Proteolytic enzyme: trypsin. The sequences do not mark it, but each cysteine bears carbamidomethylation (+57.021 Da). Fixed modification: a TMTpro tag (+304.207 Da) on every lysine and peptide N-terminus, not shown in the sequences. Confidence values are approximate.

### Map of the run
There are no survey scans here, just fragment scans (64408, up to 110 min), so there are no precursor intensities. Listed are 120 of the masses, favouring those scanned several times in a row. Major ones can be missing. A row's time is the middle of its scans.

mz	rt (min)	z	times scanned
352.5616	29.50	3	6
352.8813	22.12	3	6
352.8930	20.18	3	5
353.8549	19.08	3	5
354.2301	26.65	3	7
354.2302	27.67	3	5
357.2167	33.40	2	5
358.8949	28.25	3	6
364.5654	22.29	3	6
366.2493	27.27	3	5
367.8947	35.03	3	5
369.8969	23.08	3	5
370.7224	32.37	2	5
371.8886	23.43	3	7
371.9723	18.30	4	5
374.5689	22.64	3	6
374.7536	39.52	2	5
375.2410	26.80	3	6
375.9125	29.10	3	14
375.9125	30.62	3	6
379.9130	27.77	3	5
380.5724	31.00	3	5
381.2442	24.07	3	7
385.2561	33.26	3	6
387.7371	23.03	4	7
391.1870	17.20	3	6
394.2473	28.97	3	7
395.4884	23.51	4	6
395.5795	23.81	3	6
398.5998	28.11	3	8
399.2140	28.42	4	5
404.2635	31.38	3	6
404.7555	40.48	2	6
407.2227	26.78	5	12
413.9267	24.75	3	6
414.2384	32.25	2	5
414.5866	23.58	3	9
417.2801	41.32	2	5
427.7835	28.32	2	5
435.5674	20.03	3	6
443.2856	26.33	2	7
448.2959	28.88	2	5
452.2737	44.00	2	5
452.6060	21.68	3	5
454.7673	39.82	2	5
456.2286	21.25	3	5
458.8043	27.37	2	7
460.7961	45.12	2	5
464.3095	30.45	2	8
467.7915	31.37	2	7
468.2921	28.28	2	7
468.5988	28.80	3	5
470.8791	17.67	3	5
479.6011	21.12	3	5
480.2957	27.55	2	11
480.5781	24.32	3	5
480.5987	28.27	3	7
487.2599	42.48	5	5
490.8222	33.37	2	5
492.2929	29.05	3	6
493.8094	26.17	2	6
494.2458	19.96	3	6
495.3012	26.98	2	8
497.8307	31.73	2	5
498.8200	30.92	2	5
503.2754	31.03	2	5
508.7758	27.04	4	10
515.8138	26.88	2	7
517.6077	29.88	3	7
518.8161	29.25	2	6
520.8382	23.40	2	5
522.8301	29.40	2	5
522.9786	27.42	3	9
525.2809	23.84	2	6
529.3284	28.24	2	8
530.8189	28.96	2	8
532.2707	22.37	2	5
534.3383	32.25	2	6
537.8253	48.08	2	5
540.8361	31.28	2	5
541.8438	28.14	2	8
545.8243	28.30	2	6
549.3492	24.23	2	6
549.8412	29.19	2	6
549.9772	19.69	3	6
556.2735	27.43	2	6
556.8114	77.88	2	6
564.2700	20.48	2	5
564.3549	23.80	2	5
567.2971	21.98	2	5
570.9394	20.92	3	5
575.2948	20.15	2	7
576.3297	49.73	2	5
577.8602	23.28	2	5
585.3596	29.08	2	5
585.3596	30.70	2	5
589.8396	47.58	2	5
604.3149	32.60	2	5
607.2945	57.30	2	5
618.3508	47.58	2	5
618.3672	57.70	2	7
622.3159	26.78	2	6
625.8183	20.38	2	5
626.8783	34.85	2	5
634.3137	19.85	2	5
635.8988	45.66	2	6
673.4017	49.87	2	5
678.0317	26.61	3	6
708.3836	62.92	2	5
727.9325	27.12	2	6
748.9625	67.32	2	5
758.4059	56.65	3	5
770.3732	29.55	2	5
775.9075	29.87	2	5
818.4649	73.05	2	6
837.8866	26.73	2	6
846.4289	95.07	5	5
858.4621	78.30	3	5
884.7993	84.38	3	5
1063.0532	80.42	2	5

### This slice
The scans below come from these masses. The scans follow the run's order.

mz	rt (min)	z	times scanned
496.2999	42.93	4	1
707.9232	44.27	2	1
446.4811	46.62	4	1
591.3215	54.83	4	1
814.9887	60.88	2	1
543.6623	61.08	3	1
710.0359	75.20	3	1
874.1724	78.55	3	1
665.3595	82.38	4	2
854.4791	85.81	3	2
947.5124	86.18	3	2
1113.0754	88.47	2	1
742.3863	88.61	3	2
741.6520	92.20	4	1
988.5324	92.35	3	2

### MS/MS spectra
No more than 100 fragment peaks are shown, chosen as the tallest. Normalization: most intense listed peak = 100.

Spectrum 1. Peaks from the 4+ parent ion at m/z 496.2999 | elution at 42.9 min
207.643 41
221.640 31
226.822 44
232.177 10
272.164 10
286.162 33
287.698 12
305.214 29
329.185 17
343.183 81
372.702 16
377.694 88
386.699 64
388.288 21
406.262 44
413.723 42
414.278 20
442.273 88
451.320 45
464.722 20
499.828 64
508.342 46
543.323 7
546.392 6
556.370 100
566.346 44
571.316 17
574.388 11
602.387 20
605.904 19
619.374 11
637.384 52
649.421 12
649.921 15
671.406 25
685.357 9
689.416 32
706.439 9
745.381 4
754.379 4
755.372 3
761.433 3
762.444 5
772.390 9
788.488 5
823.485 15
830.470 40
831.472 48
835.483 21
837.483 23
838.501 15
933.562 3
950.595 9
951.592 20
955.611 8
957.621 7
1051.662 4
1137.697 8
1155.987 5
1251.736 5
Fragment ions:
221.640  b1++
286.162  b2++
305.214  whole tag
343.183  b3++
377.694  b4-H2O++
386.699  b4++
414.278  a1
442.273  b1
451.320  y1
499.828  y3++
543.323  a2
546.392  int. LK
556.370  y4++
566.346  y2
571.316  b2
605.904  y5++
649.421  y6++
649.921  y6++ M+1
685.357  b3
706.439  y7++
754.379  b4-H2O
755.372  b4-NH3
762.444  y8-NH3++
772.390  b4
Possible identities:
1. HENSVLKDK | very high

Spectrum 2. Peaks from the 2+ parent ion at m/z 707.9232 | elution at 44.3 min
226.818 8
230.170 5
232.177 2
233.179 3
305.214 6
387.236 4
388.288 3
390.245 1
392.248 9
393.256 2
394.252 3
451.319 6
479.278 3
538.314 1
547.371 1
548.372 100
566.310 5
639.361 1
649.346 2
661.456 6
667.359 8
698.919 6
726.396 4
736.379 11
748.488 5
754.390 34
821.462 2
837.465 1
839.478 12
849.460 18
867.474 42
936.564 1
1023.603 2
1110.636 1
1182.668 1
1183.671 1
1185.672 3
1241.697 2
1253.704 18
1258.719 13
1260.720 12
Fragment ions:
305.214  whole tag
392.248  b1
451.319  y1
479.278  b2
538.314  a3
548.372  y2
566.310  b3
639.361  a4
649.346  b4-H2O
661.456  y3
667.359  b4
698.919  precursor-H2O++
726.396  a5
736.379  b5-H2O
748.488  y4
754.390  b5
839.478  a6
849.460  b6-H2O
867.474  b6
936.564  y6
1023.603  y7
Possible identities:
1. SSSTSIPK | very high

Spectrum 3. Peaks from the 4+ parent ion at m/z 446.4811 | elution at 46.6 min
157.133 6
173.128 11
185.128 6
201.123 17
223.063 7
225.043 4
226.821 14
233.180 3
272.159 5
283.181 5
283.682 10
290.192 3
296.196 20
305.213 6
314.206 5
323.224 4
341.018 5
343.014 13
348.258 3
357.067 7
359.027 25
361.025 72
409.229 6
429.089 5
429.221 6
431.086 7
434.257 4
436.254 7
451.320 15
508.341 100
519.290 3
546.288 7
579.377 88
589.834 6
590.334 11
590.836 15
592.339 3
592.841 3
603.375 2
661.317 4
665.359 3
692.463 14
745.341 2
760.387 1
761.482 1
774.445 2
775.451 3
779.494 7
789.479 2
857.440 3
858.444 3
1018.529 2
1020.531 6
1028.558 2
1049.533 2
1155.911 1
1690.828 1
Fragment ions:
305.213  whole tag
409.229  y3
429.221  y7++
436.254  b1
519.290  b2-H2O
546.288  y4
661.317  y5
665.359  b3
760.387  y6
857.440  y7
Possible identities:
1. MTQFNPVDHPHR | high

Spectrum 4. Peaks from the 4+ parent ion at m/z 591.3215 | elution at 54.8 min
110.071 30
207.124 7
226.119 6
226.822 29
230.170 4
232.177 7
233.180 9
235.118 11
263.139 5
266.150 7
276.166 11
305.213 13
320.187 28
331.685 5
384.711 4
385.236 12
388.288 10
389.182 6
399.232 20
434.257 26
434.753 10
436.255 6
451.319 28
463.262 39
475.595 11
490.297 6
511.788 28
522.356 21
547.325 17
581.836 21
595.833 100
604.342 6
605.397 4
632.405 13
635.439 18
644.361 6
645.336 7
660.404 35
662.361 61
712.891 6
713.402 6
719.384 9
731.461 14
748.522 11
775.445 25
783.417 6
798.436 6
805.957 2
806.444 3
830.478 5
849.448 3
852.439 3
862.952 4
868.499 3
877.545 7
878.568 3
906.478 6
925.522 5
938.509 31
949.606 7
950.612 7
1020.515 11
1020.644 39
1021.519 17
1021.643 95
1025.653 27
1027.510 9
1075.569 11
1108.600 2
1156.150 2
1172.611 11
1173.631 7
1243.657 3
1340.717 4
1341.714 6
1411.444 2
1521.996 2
Fragment ions:
110.071  imm. H
207.124  int. PH-CO
226.119  int. PQ
235.118  int. PH
263.139  int. YV
266.150  int. PPA
305.213  whole tag
331.685  y5++
389.182  int. PQY
399.232  b5++
434.753  b6++
463.262  b7++
475.595  b12+++
490.297  b2
511.788  b8++
547.325  b3
595.833  b10++
632.405  a4
644.361  b11++
645.336  y5-NH3
660.404  b4
662.361  y5
712.891  b12++
719.384  y12++
775.445  y6
783.417  y14++
868.499  b6
925.522  b7
938.509  y7
1075.569  y8
1172.611  y9
1173.631  b10-NH3
1243.657  y10
1340.717  y11
1341.714  y11 M+1
Possible identities:
1. GQGLHAGPPAPHYLPQYVR | very high

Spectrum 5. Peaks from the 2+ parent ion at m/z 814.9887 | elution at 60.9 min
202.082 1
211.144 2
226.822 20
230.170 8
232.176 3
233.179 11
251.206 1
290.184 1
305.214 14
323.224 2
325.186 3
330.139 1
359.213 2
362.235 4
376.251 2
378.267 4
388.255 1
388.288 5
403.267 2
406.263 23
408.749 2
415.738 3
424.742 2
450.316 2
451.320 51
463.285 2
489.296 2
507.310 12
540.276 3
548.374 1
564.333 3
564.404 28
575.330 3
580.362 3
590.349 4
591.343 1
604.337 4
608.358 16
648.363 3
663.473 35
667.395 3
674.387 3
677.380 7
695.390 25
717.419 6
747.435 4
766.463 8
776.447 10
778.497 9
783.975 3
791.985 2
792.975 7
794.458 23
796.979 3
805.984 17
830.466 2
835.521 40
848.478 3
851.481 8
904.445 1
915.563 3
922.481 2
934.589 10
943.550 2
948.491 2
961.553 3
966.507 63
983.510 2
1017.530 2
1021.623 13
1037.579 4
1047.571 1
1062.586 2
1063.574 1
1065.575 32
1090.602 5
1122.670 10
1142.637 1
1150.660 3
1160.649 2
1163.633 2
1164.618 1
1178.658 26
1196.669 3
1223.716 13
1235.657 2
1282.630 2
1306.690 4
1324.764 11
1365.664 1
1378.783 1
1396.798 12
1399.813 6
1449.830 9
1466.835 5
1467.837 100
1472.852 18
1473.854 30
Fragment ions:
305.214  whole tag
378.267  a1
406.263  b1
451.320  y1
489.296  b2-H2O
507.310  b2
564.404  y2
580.362  a3
590.349  b3-H2O
608.358  b3
663.473  y3
667.395  a4
677.380  b4-H2O
695.390  b4
766.463  a5
776.447  b5-H2O
778.497  y4
794.458  b5
805.984  precursor-H2O++
835.521  y5
851.481  b6
934.589  y6
948.491  b7-H2O
966.507  b7
1021.623  y7
1037.579  a8
1047.571  b8-H2O
1065.575  b8
1122.670  y8
1150.660  a9
1160.649  b9-H2O
1178.658  b9
1223.716  y9
Possible identities:
1. TTTSVGDVLK | very high
Looks chimeric with: NANLVVVM(ox)GGNAAEAHPVGFR (3+, m/z 815.10): y5 575.330, b3 604.337, b4 717.419, b6 915.563, y9 983.510, y13 1282.630

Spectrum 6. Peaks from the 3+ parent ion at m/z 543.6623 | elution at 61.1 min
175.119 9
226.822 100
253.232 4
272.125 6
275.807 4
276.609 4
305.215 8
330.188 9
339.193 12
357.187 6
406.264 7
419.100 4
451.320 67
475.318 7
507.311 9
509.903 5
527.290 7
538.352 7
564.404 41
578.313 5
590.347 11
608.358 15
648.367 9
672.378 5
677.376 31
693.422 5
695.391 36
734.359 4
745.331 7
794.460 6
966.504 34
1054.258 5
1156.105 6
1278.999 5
Same neutral mass as scan 5, at another charge and at about the same time. Recurring here: scan 5's b1, b2, b3, b4, b5, b7, y1 and y2.
Fragment ions:
272.125  int. VGD
305.215  whole tag
406.264  b1
451.320  y1
507.311  b2
564.404  y2
590.347  b3-H2O
608.358  b3
677.376  b4-H2O
695.391  b4
794.460  b5
966.504  b7
Possible identities:
1. TTTSVGDVLK | very high

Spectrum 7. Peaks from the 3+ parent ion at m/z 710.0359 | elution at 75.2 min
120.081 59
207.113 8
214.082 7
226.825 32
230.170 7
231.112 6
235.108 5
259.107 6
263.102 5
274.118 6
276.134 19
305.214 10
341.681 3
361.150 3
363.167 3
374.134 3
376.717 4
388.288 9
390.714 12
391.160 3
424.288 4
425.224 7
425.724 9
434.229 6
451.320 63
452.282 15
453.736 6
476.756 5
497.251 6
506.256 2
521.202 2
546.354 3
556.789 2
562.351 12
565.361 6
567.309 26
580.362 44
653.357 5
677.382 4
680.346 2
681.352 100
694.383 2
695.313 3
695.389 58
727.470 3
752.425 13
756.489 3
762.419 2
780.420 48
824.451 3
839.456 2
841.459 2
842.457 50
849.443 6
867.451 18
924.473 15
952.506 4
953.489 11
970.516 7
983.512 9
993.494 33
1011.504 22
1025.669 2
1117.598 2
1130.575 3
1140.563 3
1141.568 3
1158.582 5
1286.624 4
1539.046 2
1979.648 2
Fragment ions:
120.081  imm. F
207.113  int. SF-CO
235.108  int. SF
263.102  int. FD
276.134  int. FQ
305.214  whole tag
363.167  int. SFQ
391.160  int. QFD
424.288  a1
451.320  y1
452.282  b1
476.756  y5-H2O++
562.351  y2-H2O
567.309  b2
580.362  y2
653.357  a3
677.382  y3-H2O
681.352  b3
695.389  y3
752.425  a4
780.420  b4
824.451  y4-H2O
839.456  a5
842.457  y4
849.443  b5-H2O
867.451  b5
924.473  b6
952.506  y5-H2O
953.489  y5-NH3
970.516  y5
983.512  a7
993.494  b7-H2O
1011.504  b7
1130.575  a8
1140.563  b8-H2O
1141.568  b8-H2O M+1
1158.582  b8
1286.624  b9
Possible identities:
1. FDNVSGSFQFDEK | very high

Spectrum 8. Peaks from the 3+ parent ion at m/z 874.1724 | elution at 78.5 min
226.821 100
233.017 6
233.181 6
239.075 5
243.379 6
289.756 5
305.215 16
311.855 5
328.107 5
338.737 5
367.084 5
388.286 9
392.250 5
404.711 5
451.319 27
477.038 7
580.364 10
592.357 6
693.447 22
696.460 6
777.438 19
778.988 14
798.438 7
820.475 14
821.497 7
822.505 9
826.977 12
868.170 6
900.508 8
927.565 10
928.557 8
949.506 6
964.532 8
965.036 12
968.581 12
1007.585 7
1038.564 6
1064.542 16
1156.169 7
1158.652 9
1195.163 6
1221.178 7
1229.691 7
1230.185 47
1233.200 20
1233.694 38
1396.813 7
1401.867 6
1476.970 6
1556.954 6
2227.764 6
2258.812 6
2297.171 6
Fragment ions:
305.215  whole tag
392.250  b1
451.319  y1
580.364  y2
592.357  b3
693.447  y3
777.438  b9++
778.988  y8++
820.475  b5
821.497  y4
826.977  b10++
868.170  precursor-H2O+++
900.508  b11++
949.506  b6
964.532  b12++
965.036  b12++ M+1
968.581  y5
1064.542  b7
1556.954  y8
Possible identities:
1. SSLLDEDGKVFQLEK | very high

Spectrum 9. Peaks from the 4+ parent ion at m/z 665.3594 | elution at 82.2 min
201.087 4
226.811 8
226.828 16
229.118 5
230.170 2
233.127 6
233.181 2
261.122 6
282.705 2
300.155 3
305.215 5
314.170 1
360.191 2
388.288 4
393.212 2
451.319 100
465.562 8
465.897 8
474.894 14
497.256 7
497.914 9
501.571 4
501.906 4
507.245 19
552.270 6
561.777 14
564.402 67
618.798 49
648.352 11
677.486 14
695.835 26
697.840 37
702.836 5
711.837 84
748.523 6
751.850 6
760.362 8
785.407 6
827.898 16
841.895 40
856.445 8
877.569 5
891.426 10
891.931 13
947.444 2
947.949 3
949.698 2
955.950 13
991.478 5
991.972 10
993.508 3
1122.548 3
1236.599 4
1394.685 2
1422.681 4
Fragment ions:
201.087  int. EA
229.118  int. LD
233.127  int. PY-CO
261.122  int. PY
282.705  y2++
300.155  int. VEA
305.215  whole tag
314.170  int. EAL
360.191  int. PYV
393.212  b4++
451.319  y1
474.894  b9+++
497.256  b6++
507.245  b10+++
561.777  b7++
564.402  y2
618.798  b8++
648.352  b3
677.486  y3
702.836  b9-H2O++
711.837  b9++
748.523  y4
751.850  b10-NH3++
760.362  b10++
785.407  b4
841.895  b11++
856.445  b5
877.569  y5
891.426  b12++
891.931  b12++ M+1
947.444  b13-NH3++
947.949  b13-NH3++ M+1
955.950  b13++
991.478  b14++
991.972  b14++ M+1
993.508  b6
1122.548  b7
1236.599  b8
Possible identities:
1. DLDHAHENWPYVEALLK | very high

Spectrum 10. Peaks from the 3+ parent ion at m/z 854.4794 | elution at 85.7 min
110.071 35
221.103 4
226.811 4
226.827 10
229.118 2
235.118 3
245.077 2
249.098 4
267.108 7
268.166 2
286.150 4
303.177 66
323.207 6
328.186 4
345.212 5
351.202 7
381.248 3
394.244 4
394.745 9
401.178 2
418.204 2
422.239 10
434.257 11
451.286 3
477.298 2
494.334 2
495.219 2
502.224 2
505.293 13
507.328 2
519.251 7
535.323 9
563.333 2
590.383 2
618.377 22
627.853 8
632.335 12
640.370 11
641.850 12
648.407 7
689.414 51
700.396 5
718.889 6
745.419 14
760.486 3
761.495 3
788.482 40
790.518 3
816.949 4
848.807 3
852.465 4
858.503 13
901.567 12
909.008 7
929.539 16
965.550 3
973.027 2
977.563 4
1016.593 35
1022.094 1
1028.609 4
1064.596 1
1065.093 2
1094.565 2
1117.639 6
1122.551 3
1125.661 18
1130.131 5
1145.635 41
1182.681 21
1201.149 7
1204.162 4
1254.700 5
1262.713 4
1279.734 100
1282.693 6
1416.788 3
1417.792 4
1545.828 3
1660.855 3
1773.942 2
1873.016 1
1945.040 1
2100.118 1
Fragment ions:
110.071  imm. H
229.118  int. LD
235.118  int. HP
245.077  int. DE
249.098  int. EH-H2O
267.108  int. EH
268.166  int. PVA
286.150  y2-NH3
303.177  y2
328.186  int. VLD
351.202  int. PGPV
381.248  int. PVAL
401.178  y3-NH3
418.204  y3
422.239  int. PGPVA
434.257  b1
477.298  a2
494.334  int. PVALI
495.219  int. LDEH
502.224  y4-NH3
505.293  b2
519.251  y4
535.323  int. PGPVAL
563.333  y10++
590.383  a3
618.377  b3
632.335  y5
640.370  y12++
641.850  b9++
689.414  b4
718.889  b11++
745.419  y6
760.486  a5
788.482  b5
816.949  b13++
848.807  precursor-NH3+++
852.465  b14++
858.503  y7
901.567  b6
909.008  b15++
929.539  y8
965.550  b16++
1016.593  b7
1022.094  b17++
1028.609  y9
1064.596  y20++
1065.093  y20++ M+1
1117.639  a8
1125.661  y10
1130.131  b19++
1145.635  b8
1182.681  y11
1254.700  a9
1262.713  y12-NH3
1279.734  y12
1282.693  b9
1416.788  y13
1417.792  y13 M+1
1545.828  y14
1660.855  y15
1773.942  y16
1873.016  y17
Possible identities:
1. EALAVLDEHPGPVALIITDQR | very high

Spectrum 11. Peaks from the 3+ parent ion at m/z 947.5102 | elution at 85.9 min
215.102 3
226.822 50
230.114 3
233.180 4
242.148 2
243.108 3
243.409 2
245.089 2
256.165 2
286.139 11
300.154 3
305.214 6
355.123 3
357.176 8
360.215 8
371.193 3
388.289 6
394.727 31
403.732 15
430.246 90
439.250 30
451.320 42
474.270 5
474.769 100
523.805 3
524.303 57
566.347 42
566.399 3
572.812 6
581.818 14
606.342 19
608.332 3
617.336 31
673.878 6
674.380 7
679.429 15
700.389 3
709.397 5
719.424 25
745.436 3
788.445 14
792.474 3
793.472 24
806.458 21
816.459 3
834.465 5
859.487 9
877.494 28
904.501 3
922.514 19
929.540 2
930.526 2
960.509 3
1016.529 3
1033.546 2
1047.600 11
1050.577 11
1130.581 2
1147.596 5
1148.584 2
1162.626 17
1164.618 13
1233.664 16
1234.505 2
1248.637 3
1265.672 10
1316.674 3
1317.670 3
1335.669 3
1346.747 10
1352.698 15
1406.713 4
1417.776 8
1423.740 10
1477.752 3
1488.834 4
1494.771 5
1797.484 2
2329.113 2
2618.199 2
Fragment ions:
215.102  int. VD
230.114  int. SAA
242.148  int. AAV
243.108  int. NQ
256.165  int. ALA
286.139  int. AVD
300.154  int. DAL
305.214  whole tag
357.176  int. ENL
371.193  int. DALA
451.320  y1
566.347  y2
606.342  b3
679.429  y3
719.424  b4
788.445  b5-H2O
793.472  y4
806.458  b5
859.487  b6-H2O
877.494  b6
904.501  y5-H2O
922.514  y5
930.526  b7-H2O
1033.546  y6-NH3
1047.600  b8
1050.577  y6
1147.596  y7-NH3
1162.626  b9
1164.618  y7
1233.664  b10
1248.637  y8-NH3
1265.672  y8
1335.669  y9-NH3
1346.747  b11
1352.698  y9
1406.713  y10-NH3
1417.776  b12
1423.740  y10
1477.752  y11-NH3
1488.834  b13
1494.771  y11
Possible identities:
1. TAELSAAVDALAASTNQENLDK | very high

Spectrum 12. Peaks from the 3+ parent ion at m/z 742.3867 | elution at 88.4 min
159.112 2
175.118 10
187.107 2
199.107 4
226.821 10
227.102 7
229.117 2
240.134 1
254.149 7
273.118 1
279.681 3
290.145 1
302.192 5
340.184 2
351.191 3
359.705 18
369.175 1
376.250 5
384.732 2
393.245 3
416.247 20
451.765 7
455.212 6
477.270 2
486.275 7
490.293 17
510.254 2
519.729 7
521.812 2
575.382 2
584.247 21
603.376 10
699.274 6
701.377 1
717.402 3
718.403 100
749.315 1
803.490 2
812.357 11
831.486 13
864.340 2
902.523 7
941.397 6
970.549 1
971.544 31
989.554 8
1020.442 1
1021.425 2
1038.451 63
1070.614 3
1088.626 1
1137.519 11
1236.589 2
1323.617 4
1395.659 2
Fragment ions:
159.112  int. SV-CO
175.118  y1
187.107  int. SV
199.107  int. PE-CO
227.102  int. PE
229.117  int. LD
273.118  y2-NH3
290.145  y2
340.184  int. PEL
376.250  b1
455.212  int. PELD
490.293  b2
519.729  y8++
575.382  a3
584.247  y4
603.376  b3
699.274  y5
701.377  b4-NH3
718.403  b4
749.315  int. PELDMY
803.490  a5
812.357  y6
831.486  b5
902.523  b6
941.397  y7
971.544  b7-H2O
989.554  b7
1020.442  y8-H2O
1021.425  y8-NH3
1038.451  y8
1070.614  b8-H2O
1088.626  b8
1137.519  y9
1236.589  y10
1323.617  y11
Possible identities:
1. ANLDLASVVPELDMYDR | very high

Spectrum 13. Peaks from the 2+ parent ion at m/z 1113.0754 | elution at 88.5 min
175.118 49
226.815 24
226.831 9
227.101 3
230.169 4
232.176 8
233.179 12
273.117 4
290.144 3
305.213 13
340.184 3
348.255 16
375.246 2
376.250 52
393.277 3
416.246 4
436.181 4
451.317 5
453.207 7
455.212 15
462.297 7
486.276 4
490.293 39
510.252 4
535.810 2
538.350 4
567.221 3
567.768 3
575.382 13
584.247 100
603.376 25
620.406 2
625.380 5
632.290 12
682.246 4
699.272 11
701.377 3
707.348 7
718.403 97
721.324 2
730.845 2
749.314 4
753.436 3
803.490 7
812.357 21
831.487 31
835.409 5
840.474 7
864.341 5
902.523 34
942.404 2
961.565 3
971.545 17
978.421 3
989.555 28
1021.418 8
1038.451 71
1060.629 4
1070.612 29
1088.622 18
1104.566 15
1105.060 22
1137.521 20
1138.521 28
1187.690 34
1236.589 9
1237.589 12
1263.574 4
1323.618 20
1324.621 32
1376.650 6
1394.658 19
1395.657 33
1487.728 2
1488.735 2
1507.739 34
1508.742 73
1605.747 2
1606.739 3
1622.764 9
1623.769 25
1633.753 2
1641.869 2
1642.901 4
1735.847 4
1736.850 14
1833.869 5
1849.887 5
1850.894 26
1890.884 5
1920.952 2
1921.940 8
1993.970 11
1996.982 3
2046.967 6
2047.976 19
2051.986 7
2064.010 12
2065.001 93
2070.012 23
The same neutral mass as scan 12, in a different charge state and at about the same time. Recurring here: that scan's y2, y4, y5, y6, y8, y9, y10 and y11.
Fragment ions:
175.118  y1
227.101  int. PE
273.117  y2-NH3
290.144  y2
305.213  whole tag
340.184  int. PEL
348.255  a1
376.250  b1
436.181  y3-NH3
453.207  y3
455.212  int. PELD
462.297  a2
490.293  b2
567.221  y4-NH3
575.382  a3
584.247  y4
603.376  b3
682.246  y5-NH3
699.272  y5
701.377  b4-NH3
718.403  b4
749.314  int. PELDMY
803.490  a5
812.357  y6
831.487  b5
902.523  b6
961.565  a7
971.545  b7-H2O
989.555  b7
1021.418  y8-NH3
1038.451  y8
1060.629  a8
1070.612  b8-H2O
1088.622  b8
1104.566  precursor-NH3++
1105.060  precursor-NH3++ M+1
1137.521  y9
1138.521  y9 M+1
1187.690  b9
1236.589  y10
1237.589  y10 M+1
1323.618  y11
1324.621  y11 M+1
1376.650  y12-H2O
1394.658  y12
1507.739  y13
1605.747  y14-NH3
1606.739  y14-NH3 M+1
1622.764  y14
1735.847  y15
1849.887  y16
Possible identities:
1. ANLDLASVVPELDMYDR | very high
Looks chimeric with: DSAEQGQNEITM(ox)LISSMNDISQSSK (3+, m/z 1113.22): y1 451.317, y2 538.350, y3 625.380, b4 707.348, y4 753.436, b5 835.409, y5 840.474, b9 1263.574, y11 1487.728, b14 1850.894

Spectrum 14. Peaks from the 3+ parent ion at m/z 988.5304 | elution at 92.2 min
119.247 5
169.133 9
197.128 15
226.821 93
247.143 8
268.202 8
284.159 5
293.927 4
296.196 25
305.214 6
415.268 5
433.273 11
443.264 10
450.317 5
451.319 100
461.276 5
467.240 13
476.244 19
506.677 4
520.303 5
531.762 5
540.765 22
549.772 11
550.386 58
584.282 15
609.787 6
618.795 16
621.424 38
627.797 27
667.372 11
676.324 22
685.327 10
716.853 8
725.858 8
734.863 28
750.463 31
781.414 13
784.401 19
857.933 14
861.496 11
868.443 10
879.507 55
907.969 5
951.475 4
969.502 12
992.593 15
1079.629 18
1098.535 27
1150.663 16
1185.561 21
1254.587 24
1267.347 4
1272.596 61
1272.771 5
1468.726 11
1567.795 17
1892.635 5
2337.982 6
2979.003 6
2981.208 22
Fragment ions:
169.133  int. PV-CO
197.128  int. PV
247.143  int. VF
284.159  int. SPV
296.196  int. PVV
305.214  whole tag
433.273  b1
443.264  int. PVVF
451.319  y1
520.303  b2
550.386  y2
621.424  y3
667.372  b3
750.463  y4
781.414  b4
861.496  y5-H2O
868.443  b5
879.507  y5
951.475  b6-H2O
969.502  b6
992.593  y6
1079.629  y7
1098.535  b7
1150.663  y8
1185.561  b8
1254.587  b9-H2O
1272.596  b9
1468.726  b11
1567.795  b12
Possible identities:
1. QSFNSTESSPVVFVASIEEAVK | very high

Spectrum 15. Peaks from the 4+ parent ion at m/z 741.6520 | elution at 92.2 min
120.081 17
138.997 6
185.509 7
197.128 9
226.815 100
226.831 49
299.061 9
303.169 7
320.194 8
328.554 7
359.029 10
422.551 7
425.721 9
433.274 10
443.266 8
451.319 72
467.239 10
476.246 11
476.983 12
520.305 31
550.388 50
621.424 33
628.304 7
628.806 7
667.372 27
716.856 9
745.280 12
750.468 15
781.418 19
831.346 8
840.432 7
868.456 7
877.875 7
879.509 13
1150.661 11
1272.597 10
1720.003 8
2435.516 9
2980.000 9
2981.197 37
Same neutral mass as scan 14, at another charge and at about the same time. Recurring here: that scan's b4, b9, y1, y2, y3, y4, y5 and y8.
Fragment ions:
120.081  imm. F
197.128  int. PV
433.274  b1
443.266  int. PVVF
451.319  y1
520.305  b2
550.388  y2
621.424  y3
667.372  b3
750.468  y4
781.418  b4
879.509  y5
1150.661  y8
1272.597  b9
Possible identities:
1. QSFNSTESSPVVFVASIEEAVK | very high

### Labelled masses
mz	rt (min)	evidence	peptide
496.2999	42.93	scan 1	HENSVLKDK
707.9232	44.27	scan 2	SSSTSIPK
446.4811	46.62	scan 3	MTQFNPVDHPHR
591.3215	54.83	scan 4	GQGLHAGPPAPHYLPQYVR
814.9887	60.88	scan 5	TTTSVGDVLK
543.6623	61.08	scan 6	TTTSVGDVLK
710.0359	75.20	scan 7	FDNVSGSFQFDEK
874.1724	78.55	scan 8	SSLLDEDGKVFQLEK
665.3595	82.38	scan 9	DLDHAHENWPYVEALLK
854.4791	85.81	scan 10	EALAVLDEHPGPVALIITDQR
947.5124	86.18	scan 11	TAELSAAVDALAASTNQENLDK
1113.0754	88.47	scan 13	ANLDLASVVPELDMYDR
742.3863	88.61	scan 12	ANLDLASVVPELDMYDR
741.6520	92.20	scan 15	QSFNSTESSPVVFVASIEEAVK
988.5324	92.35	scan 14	QSFNSTESSPVVFVASIEEAVK